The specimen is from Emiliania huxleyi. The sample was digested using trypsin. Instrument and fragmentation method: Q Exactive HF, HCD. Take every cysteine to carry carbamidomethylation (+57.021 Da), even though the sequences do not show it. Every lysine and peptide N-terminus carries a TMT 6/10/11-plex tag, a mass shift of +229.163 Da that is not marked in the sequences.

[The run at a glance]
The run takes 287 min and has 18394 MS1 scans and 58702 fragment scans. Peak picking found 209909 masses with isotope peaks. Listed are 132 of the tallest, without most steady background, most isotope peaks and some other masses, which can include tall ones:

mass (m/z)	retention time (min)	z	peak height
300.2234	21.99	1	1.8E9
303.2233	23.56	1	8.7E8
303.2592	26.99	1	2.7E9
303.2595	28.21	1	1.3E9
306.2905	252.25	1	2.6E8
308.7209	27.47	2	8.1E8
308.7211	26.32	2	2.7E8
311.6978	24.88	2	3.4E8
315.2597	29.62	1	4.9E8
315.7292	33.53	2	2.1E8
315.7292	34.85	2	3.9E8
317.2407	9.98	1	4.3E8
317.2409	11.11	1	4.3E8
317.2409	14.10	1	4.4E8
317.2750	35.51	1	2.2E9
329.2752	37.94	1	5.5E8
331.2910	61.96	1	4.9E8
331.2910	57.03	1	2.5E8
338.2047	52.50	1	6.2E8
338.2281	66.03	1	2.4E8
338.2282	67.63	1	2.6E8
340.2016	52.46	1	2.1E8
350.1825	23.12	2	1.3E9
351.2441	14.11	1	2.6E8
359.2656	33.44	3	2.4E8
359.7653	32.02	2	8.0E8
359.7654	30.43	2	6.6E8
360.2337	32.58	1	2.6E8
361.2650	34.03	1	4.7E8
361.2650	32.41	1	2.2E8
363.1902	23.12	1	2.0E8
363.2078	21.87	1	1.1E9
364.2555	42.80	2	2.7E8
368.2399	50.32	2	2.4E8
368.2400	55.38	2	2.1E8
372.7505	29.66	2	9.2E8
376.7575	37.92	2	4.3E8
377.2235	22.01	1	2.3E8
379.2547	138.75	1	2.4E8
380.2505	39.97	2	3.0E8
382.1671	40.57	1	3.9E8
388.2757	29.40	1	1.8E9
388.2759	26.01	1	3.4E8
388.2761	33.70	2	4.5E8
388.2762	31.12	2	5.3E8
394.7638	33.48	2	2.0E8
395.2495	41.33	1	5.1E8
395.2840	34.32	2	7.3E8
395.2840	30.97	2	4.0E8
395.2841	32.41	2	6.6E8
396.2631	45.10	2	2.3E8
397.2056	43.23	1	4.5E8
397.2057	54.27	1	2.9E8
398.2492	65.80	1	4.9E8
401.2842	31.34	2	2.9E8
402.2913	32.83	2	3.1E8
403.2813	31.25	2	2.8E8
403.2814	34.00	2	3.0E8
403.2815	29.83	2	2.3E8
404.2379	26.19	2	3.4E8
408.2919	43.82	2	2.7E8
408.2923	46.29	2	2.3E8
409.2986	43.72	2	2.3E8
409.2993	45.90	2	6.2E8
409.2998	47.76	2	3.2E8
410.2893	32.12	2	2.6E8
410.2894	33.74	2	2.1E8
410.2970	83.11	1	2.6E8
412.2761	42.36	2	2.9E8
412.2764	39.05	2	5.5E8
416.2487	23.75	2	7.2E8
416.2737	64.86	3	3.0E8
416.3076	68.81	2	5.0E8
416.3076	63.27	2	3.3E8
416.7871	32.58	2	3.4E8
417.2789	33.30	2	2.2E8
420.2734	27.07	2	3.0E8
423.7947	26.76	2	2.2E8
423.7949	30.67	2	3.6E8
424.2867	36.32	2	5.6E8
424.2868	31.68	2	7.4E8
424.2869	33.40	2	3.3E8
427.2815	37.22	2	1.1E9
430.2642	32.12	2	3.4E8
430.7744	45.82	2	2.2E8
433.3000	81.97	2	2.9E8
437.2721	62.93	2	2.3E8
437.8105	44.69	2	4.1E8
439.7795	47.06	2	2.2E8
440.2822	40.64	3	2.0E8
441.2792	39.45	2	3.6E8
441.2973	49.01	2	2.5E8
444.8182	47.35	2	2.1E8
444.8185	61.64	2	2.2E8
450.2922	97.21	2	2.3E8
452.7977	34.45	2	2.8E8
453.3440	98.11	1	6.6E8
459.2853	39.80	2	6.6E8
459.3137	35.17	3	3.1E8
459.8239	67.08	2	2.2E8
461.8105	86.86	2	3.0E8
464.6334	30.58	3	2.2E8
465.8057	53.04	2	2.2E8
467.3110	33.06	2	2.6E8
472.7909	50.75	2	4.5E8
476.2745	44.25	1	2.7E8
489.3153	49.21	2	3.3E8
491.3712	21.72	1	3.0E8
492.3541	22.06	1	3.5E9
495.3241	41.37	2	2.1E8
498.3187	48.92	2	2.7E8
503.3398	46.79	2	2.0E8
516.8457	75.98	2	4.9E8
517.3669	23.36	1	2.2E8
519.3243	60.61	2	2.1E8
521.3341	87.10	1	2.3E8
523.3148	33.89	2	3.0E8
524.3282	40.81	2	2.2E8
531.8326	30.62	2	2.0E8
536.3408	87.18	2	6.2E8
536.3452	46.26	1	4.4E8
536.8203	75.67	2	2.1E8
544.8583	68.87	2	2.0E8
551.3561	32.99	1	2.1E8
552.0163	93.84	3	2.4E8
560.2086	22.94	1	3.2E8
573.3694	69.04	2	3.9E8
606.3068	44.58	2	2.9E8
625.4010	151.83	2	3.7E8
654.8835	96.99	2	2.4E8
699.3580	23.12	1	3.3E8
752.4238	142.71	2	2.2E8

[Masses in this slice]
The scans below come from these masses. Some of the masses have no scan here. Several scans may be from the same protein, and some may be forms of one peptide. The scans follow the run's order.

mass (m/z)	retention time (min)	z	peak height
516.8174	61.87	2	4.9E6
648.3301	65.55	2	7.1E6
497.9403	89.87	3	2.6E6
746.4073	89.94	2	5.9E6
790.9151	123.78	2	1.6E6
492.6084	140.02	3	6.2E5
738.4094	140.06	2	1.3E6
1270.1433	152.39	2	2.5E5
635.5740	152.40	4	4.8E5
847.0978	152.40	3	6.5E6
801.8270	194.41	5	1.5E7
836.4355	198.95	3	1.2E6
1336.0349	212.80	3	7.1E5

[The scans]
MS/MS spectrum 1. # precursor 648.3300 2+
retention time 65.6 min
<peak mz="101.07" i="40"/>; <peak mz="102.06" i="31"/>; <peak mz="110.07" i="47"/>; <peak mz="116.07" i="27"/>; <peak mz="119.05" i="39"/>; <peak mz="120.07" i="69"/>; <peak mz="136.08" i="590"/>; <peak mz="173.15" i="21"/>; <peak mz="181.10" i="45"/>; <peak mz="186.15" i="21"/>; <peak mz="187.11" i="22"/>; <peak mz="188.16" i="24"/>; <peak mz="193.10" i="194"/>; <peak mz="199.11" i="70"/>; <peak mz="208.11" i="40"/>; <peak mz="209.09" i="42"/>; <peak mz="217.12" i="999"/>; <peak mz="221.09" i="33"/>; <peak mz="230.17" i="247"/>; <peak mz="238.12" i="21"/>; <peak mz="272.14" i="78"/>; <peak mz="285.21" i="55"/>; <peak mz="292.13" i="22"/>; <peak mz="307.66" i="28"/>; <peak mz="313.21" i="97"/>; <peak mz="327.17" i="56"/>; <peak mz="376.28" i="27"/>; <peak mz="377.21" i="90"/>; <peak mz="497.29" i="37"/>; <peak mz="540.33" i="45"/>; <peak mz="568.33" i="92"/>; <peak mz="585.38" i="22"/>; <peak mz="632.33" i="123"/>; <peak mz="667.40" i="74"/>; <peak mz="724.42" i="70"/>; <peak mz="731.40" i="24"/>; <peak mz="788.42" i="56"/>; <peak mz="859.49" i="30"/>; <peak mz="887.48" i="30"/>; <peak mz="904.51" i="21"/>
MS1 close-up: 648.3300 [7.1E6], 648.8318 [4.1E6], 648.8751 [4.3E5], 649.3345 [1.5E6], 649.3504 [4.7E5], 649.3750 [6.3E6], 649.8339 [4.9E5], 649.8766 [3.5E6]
Peptide: M[Oxidation]PSAVGYQPT, 99%
Annotation:
  101.07 Q immonium
  102.06 y1-H2O
  120.07 y1
  136.08 Y immonium
  193.10 int GY-CO
  199.11 y2-H2O
  217.12 y2
  221.09 int GY
  230.17 intact tag
  292.13 int YQ
  327.17 y3-H2O
  377.21 b1
  497.29 b3-CH4SO
  568.33 b4-CH4SO
  632.33 b4
  667.40 b5-CH4SO
  724.42 b6-CH4SO
  731.40 b5
  788.42 b6
  887.48 b7-CH4SO

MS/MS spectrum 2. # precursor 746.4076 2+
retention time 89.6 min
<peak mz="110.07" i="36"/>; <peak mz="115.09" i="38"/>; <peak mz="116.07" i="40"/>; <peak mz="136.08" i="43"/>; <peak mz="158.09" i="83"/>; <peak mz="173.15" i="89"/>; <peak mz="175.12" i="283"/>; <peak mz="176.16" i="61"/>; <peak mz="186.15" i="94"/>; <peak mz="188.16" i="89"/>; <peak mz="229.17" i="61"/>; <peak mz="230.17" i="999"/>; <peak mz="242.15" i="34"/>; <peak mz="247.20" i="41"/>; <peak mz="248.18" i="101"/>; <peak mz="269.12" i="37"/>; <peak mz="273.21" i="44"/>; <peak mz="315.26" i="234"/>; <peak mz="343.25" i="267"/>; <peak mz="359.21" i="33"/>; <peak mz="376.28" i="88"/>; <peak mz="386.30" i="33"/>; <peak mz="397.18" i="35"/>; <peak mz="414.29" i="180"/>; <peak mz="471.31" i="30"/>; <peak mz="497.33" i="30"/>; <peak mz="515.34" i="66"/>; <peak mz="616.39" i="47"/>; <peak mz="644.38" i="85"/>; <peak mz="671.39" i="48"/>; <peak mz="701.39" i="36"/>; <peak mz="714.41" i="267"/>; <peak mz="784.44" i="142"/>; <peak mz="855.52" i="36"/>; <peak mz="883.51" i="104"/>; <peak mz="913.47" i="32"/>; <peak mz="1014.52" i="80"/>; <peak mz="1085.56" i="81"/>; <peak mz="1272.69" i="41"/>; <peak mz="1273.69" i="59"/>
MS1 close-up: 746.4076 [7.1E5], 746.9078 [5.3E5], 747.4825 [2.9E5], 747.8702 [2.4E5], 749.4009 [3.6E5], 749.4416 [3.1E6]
Peptide: LATEM[Oxidation]GVLQER, 99%
Annotation:
  158.09 y1-NH3
  175.12 y1
  230.17 intact tag
  315.26 a1
  343.25 b1
  386.30 a2
  414.29 b2
  497.33 b3-H2O
  515.34 b3
  616.39 a4
  644.38 b4
  701.39 y6
  714.41 prec-CH4SO 2+
  784.44 b6-CH4SO
  883.51 b7-CH4SO
  913.47 y8-CH4SO
  1014.52 y9-CH4SO
  1085.56 y10-CH4SO

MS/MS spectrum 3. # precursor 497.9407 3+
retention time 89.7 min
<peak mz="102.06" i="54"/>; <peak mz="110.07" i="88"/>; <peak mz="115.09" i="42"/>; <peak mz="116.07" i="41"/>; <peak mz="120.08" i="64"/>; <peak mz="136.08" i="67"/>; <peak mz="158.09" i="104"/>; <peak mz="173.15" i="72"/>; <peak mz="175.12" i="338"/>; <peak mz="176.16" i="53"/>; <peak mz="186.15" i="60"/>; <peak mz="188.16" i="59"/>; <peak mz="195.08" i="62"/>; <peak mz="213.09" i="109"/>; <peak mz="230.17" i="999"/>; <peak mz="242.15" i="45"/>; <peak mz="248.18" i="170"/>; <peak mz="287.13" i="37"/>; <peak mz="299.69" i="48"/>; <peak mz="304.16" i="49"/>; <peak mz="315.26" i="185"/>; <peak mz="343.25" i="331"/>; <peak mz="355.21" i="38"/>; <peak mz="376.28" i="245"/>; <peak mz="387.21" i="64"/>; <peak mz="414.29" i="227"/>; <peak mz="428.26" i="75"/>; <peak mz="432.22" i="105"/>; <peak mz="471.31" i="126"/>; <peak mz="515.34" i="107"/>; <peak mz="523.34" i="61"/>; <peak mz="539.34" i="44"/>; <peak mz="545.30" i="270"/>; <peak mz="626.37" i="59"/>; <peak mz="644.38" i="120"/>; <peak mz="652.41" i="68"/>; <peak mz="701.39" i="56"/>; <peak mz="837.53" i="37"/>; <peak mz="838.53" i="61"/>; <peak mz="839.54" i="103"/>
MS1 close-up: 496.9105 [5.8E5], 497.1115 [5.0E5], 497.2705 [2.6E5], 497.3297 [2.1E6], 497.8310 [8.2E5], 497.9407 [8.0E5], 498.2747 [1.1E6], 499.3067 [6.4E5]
The same neutral mass as scan 2, at another charge and at about the same time. The peaks in common include that scan's b1, b2, b3, b4, y1 and y6.
Peptide: LATEM[Oxidation]GVLQER, 99%
Annotation:
  102.06 E immonium
  158.09 y1-NH3
  175.12 y1
  230.17 intact tag
  242.15 int LQ
  287.13 y2-NH3
  304.16 y2
  315.26 a1
  343.25 b1
  414.29 b2
  432.22 y3
  515.34 b3
  545.30 y4
  626.37 b4-H2O
  644.38 b4
  701.39 y6

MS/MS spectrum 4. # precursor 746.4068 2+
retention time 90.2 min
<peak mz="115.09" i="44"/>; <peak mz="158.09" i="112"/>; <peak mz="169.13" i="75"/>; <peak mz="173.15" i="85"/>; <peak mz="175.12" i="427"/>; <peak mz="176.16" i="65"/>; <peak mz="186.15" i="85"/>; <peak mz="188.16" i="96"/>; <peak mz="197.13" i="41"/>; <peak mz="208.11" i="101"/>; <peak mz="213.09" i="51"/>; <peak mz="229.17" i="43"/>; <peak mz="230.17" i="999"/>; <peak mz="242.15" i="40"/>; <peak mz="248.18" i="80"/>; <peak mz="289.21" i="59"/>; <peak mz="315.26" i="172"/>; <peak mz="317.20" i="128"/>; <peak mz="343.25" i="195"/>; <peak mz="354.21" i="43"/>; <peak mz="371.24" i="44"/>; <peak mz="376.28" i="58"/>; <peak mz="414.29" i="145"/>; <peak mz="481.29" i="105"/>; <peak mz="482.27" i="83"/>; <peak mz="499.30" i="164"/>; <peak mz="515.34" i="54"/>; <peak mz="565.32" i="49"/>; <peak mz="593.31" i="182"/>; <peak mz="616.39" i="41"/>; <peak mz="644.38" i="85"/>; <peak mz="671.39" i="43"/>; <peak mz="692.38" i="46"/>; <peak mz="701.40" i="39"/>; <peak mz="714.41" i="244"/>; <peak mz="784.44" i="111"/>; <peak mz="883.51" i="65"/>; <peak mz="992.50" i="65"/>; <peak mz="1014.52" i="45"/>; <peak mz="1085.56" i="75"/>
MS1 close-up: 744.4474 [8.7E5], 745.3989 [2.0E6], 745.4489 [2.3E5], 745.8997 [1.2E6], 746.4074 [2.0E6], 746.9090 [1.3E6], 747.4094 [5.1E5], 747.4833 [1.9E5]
The same neutral mass as scan 3, at another charge and at about the same time. Recurring here: scan 3's b1, b2, b3, b4, y1 and y6.
Peptide: LATEM[Oxidation]GVLQER, 99%
Annotation:
  158.09 y1-NH3
  175.12 y1
  230.17 intact tag
  315.26 a1
  343.25 b1
  414.29 b2
  515.34 b3
  616.39 a4
  644.38 b4
  701.40 y6
  714.41 prec-CH4SO 2+
  784.44 b6-CH4SO
  883.51 b7-CH4SO
  1014.52 y9-CH4SO
  1085.56 y10-CH4SO

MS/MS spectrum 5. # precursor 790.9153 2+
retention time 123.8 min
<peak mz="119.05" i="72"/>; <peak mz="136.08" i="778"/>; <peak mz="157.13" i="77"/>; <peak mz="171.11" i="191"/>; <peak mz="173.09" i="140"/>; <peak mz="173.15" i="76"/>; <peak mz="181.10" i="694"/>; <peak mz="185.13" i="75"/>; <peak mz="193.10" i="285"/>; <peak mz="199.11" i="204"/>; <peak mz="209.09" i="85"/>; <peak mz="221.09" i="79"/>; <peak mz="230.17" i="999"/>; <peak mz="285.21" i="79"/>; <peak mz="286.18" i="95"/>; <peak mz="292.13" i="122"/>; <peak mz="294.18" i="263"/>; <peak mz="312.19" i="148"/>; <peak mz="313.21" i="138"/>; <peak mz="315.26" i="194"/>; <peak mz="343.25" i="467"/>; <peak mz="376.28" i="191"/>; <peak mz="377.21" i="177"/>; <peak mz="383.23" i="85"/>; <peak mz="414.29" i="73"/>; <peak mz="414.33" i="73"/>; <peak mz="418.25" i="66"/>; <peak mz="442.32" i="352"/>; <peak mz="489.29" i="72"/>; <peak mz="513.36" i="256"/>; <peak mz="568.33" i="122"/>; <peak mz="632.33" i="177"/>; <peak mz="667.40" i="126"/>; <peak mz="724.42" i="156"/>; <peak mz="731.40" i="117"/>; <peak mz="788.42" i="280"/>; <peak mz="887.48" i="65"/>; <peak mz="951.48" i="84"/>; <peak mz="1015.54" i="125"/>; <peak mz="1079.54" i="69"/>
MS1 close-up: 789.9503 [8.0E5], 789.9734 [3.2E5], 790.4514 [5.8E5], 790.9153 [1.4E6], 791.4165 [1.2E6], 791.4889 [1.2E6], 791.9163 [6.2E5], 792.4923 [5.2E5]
Compared with scan 1, the neutral mass is about 285.17 Da heavier. Recurring here: scan 1's b1, b4, b5 and b6.
Peptide: M[Oxidation]PSAVGYQPTLAT, 99%
Annotation:
  136.08 Y immonium
  173.09 y2-H2O
  230.17 intact tag
  286.18 y3-H2O
  294.18 int PTL-H2O
  312.19 int PTL
  377.21 b1
  383.23 int PTLA
  568.33 b4-CH4SO
  632.33 b4
  667.40 b5-CH4SO
  724.42 b6-CH4SO
  731.40 b5
  788.42 b6
  887.48 b7-CH4SO
  951.48 b7
  1015.54 b8-CH4SO
  1079.54 b8

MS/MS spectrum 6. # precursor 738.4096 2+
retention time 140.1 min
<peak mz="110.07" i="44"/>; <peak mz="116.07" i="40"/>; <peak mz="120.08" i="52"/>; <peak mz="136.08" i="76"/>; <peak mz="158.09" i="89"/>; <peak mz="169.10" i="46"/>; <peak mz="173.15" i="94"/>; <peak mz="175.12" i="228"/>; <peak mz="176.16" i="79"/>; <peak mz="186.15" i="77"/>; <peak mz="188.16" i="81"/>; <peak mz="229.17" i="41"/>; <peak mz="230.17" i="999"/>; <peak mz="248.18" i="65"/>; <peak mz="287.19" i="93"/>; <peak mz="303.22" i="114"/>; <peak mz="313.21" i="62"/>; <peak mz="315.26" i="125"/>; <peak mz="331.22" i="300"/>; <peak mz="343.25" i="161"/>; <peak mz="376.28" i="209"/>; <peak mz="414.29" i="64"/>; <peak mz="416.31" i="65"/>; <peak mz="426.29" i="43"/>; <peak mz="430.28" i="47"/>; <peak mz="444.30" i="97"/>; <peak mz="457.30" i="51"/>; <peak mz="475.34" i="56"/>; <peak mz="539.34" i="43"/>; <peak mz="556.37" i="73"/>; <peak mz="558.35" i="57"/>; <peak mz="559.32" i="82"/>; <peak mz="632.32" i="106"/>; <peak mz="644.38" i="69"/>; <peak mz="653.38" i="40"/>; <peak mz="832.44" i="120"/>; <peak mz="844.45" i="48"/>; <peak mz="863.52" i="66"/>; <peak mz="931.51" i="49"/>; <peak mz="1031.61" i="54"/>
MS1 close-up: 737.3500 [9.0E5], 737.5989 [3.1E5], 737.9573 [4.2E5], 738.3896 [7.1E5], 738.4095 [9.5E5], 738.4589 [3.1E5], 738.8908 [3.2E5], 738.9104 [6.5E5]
Against scan 4, the neutral mass is about 15.99 Da lighter. Recurring here: scan 4's b1, b2, b4 and y1.
Peptide: LATEMGVLQER, 99%
Annotation:
  158.09 y1-NH3
  175.12 y1
  230.17 intact tag
  315.26 a1
  343.25 b1
  414.29 b2
  644.38 b4
  832.44 b6
  931.51 b7

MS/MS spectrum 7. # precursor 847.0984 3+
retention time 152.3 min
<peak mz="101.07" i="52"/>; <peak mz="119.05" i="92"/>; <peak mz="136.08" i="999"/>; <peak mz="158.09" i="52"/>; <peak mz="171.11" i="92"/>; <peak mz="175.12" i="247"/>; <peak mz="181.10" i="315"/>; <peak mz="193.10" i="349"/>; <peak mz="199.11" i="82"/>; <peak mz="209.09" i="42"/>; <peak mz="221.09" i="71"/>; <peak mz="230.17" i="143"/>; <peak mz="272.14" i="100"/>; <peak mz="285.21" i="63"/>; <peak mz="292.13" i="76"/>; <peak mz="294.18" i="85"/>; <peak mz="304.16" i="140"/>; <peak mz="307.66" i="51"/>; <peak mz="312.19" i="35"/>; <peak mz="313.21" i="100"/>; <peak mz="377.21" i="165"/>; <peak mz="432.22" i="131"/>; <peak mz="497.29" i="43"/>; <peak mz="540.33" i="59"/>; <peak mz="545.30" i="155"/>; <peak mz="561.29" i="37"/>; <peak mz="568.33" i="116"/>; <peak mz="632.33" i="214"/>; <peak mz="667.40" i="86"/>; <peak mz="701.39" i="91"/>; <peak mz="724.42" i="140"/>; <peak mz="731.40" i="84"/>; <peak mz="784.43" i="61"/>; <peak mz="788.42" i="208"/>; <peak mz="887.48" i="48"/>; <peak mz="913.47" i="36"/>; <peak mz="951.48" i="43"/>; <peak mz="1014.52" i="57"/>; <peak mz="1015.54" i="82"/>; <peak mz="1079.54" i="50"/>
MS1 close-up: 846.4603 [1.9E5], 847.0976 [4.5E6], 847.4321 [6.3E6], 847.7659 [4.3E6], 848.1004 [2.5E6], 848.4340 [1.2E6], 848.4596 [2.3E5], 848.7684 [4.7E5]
Against scan 5, the neutral mass is about 958.46 Da heavier. Shared peaks include that scan's b1, b4, b5, b6, b7 and b8.
Peptide: M[Oxidation]PSAVGYQPTLATEM[Oxidation]GVLQER, 99%
Annotation:
  101.07 Q immonium
  136.08 Y immonium
  158.09 y1-NH3
  171.11 int AV
  175.12 y1
  181.10 int PT-H2O
  193.10 int GY-CO
  199.11 int PT
  221.09 int GY
  230.17 intact tag
  292.13 int YQ
  294.18 int PTL-H2O
  304.16 y2
  312.19 int PTL
  377.21 b1
  432.22 y3
  497.29 b3-CH4SO
  545.30 y4
  561.29 b3
  568.33 b4-CH4SO
  632.33 b4
  667.40 b5-CH4SO
  701.39 y6
  724.42 b6-CH4SO
  731.40 b5
  784.43 y7-CH4SO
  788.42 b6
  887.48 b7-CH4SO
  913.47 y8-CH4SO
  951.48 b7
  1014.52 y9-CH4SO
  1015.54 b8-CH4SO
  1079.54 b8

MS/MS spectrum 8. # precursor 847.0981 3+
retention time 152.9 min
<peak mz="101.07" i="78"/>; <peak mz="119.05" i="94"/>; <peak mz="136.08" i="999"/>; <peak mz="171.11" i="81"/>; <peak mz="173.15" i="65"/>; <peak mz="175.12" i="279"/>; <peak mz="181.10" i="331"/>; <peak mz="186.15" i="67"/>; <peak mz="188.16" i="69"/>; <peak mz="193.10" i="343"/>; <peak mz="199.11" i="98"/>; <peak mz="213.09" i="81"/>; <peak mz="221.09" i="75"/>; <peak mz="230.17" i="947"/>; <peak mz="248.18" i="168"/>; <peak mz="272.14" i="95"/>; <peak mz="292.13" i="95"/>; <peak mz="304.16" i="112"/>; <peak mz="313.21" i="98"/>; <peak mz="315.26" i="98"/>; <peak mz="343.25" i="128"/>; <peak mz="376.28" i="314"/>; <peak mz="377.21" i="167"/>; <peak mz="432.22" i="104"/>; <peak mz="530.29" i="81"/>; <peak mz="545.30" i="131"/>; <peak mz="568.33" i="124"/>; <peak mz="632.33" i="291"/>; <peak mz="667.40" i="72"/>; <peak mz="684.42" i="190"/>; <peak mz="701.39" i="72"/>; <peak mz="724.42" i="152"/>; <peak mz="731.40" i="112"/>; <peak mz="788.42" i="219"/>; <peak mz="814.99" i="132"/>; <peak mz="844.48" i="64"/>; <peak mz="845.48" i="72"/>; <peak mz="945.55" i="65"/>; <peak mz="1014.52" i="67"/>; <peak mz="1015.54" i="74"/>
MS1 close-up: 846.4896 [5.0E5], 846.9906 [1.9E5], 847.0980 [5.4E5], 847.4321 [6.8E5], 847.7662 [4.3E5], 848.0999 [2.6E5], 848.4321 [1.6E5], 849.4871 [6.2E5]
The same precursor as scan 7. Shared peaks include scan 7's b4, b5, b6, y1, y2, y3, y4 and y6.
Peptide: M[Oxidation]PSAVGYQPTLATEM[Oxidation]GVLQER, 90%
Annotation:
  101.07 Q immonium
  136.08 Y immonium
  175.12 y1
  230.17 intact tag
  304.16 y2
  377.21 b1
  432.22 y3
  545.30 y4
  568.33 b4-CH4SO
  632.33 b4
  667.40 b5-CH4SO
  701.39 y6
  724.42 b6-CH4SO
  731.40 b5
  788.42 b6
  1014.52 y9-CH4SO
  1015.54 b8-CH4SO

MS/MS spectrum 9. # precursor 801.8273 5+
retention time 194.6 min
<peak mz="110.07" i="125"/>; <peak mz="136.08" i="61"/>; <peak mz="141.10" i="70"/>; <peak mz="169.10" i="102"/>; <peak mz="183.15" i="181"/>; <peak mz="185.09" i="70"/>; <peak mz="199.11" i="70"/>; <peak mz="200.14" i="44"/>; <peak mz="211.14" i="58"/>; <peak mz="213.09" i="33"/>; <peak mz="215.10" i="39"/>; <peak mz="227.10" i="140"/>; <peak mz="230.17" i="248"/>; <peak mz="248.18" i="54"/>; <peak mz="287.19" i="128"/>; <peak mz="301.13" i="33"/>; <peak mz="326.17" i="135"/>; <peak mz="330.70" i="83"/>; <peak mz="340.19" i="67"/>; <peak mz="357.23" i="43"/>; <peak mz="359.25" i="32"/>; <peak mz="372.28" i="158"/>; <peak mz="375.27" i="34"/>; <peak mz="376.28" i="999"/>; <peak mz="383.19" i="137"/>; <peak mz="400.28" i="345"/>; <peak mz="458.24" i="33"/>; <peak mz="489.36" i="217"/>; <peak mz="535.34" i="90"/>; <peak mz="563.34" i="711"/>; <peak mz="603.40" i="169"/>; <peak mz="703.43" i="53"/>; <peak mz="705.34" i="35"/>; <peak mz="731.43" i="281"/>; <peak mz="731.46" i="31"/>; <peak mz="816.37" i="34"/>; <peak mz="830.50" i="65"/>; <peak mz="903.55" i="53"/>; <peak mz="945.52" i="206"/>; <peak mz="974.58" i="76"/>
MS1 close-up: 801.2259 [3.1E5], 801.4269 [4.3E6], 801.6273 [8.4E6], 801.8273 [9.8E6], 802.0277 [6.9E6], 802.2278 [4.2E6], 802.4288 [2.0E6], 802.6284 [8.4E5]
Peptide: GIYPAVDPLDSTSTM[Oxidation]LQPEIVGAEHYATAQNIK via the M+1 peak, 80%
Annotation:
  110.07 H immonium
  136.08 Y immonium
  141.10 int PA-CO
  169.10 int PA
  183.15 int PL-CO
  185.09 int DP-CO
  199.11 int PE-CO
  211.14 int PL
  213.09 int DP
  215.10 int VD
  227.10 int PE
  230.17 intact tag
  287.19 b1
  301.13 int HY
  326.17 int DPL
  340.19 int PEI
  359.25 y1-NH3
  372.28 a2
  376.28 y1
  383.19 int PAVD
  400.28 b2
  489.36 y2
  535.34 a3
  563.34 b3
  603.40 y3
  703.43 a5
  731.43 b5
  731.46 y4
  830.50 b6
  903.55 y6
  945.52 b7
  974.58 y7

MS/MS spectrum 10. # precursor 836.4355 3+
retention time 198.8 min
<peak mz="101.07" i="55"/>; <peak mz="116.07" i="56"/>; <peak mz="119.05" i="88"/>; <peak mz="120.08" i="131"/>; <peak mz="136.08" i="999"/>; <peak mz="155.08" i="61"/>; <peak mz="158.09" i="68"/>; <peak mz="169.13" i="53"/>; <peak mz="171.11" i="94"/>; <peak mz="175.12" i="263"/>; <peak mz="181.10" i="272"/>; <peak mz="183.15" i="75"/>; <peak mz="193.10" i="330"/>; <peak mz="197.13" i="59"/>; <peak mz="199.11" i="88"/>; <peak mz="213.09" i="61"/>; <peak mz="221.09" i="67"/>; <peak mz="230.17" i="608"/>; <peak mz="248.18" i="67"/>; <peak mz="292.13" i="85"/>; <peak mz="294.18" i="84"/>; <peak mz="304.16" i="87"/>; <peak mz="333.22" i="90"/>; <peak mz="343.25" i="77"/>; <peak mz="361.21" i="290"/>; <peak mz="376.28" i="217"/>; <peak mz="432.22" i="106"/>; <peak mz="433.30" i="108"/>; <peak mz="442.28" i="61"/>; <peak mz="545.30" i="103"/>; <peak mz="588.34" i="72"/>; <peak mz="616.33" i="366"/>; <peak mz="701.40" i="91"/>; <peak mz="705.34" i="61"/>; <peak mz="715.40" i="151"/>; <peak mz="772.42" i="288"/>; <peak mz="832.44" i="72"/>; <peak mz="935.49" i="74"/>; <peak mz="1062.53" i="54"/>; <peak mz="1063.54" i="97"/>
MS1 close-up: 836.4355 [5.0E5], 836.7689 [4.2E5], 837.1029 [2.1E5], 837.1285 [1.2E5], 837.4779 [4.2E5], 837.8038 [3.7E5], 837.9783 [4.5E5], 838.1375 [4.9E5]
Relative to scan 8, the neutral mass is about 31.99 Da lighter. Shared peaks include scan 8's y1, y2, y3 and y6.
Peptide: MPSAVGYQPTLATEMGVLQER, 99%
Annotation:
  101.07 Q immonium
  136.08 Y immonium
  158.09 y1-NH3
  171.11 int AV
  175.12 y1
  181.10 int PT-H2O
  193.10 int GY-CO
  199.11 int PT
  221.09 int GY
  230.17 intact tag
  292.13 int YQ
  304.16 y2
  333.22 a1
  361.21 b1
  432.22 y3
  588.34 a4
  616.33 b4
  701.40 y6
  715.40 b5
  772.42 b6
  832.44 y7
  935.49 b7
  1062.53 y9
  1063.54 b8

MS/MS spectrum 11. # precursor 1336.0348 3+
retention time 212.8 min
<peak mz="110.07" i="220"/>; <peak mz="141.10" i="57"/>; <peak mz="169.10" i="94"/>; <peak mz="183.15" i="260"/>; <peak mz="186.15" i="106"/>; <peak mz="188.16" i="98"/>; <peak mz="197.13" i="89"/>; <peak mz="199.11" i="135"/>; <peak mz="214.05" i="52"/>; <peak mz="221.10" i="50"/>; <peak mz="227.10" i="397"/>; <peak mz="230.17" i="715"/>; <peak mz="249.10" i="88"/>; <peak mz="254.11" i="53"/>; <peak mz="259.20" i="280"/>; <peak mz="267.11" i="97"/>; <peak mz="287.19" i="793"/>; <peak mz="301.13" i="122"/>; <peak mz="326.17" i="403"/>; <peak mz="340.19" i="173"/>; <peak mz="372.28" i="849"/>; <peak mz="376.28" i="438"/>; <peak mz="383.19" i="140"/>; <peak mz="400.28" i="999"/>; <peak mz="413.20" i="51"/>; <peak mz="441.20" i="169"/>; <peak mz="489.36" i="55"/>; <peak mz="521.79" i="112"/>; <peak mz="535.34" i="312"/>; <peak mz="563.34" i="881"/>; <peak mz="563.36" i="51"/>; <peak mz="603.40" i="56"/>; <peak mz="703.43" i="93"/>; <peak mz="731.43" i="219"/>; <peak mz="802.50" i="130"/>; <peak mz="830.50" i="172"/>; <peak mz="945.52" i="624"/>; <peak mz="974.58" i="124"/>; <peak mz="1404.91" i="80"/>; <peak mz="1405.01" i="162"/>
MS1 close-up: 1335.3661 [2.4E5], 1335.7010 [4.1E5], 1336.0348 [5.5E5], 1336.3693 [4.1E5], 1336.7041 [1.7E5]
Peptide: GIYPAVDPLDSTSTM[Oxidation]LQPEIVGAEHYATAQNIK via the M+2 peak, 85%
Annotation:
  110.07 H immonium
  141.10 int PA-CO
  169.10 int PA
  199.11 int PE-CO
  227.10 int PE
  230.17 intact tag
  249.10 int EH-H2O
  259.20 a1
  267.11 int EH
  287.19 b1
  301.13 int HY
  326.17 int DPL
  340.19 int PEI
  372.28 a2
  376.28 y1
  383.19 int PAVD
  400.28 b2
  413.20 int PLDS
  441.20 int DPLD
  489.36 y2
  535.34 a3
  563.34 b3
  603.40 y3
  703.43 a5
  731.43 b5
  802.50 y5
  830.50 b6
  945.52 b7
  974.58 y7

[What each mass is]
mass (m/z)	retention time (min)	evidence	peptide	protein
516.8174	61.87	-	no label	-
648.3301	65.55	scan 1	M[Oxidation]PSAVGYQPT	atpB
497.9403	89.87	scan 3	LATEM[Oxidation]GVLQER	atpB
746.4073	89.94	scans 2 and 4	LATEM[Oxidation]GVLQER	atpB
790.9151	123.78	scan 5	M[Oxidation]PSAVGYQPTLAT	atpB
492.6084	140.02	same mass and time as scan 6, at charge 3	LATEMGVLQER	atpB
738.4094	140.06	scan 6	LATEMGVLQER	atpB
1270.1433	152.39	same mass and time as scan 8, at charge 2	M[Oxidation]PSAVGYQPTLATEM[Oxidation]GVLQER	atpB
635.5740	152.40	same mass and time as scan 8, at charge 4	M[Oxidation]PSAVGYQPTLATEM[Oxidation]GVLQER	atpB
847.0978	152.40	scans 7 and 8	M[Oxidation]PSAVGYQPTLATEM[Oxidation]GVLQER	atpB
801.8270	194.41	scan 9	GIYPAVDPLDSTSTM[Oxidation]LQPEIVGAEHYATAQNIK via the M+1 peak (uncertain)	atpB, if the peptide is right
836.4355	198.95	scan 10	MPSAVGYQPTLATEMGVLQER	atpB
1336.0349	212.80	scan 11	GIYPAVDPLDSTSTM[Oxidation]LQPEIVGAEHYATAQNIK via the M+2 peak	atpB

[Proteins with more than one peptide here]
- Scans 1, 2, 3, 4, 5, 6, 7, 8, 10 and 11: 5 peptides of ATP synthase subunit beta, chloroplastic (atpB, Q4G3C8). These scans cover residues 275-295 and 343-375 of its 476 residues. Scan 9 may belong here too.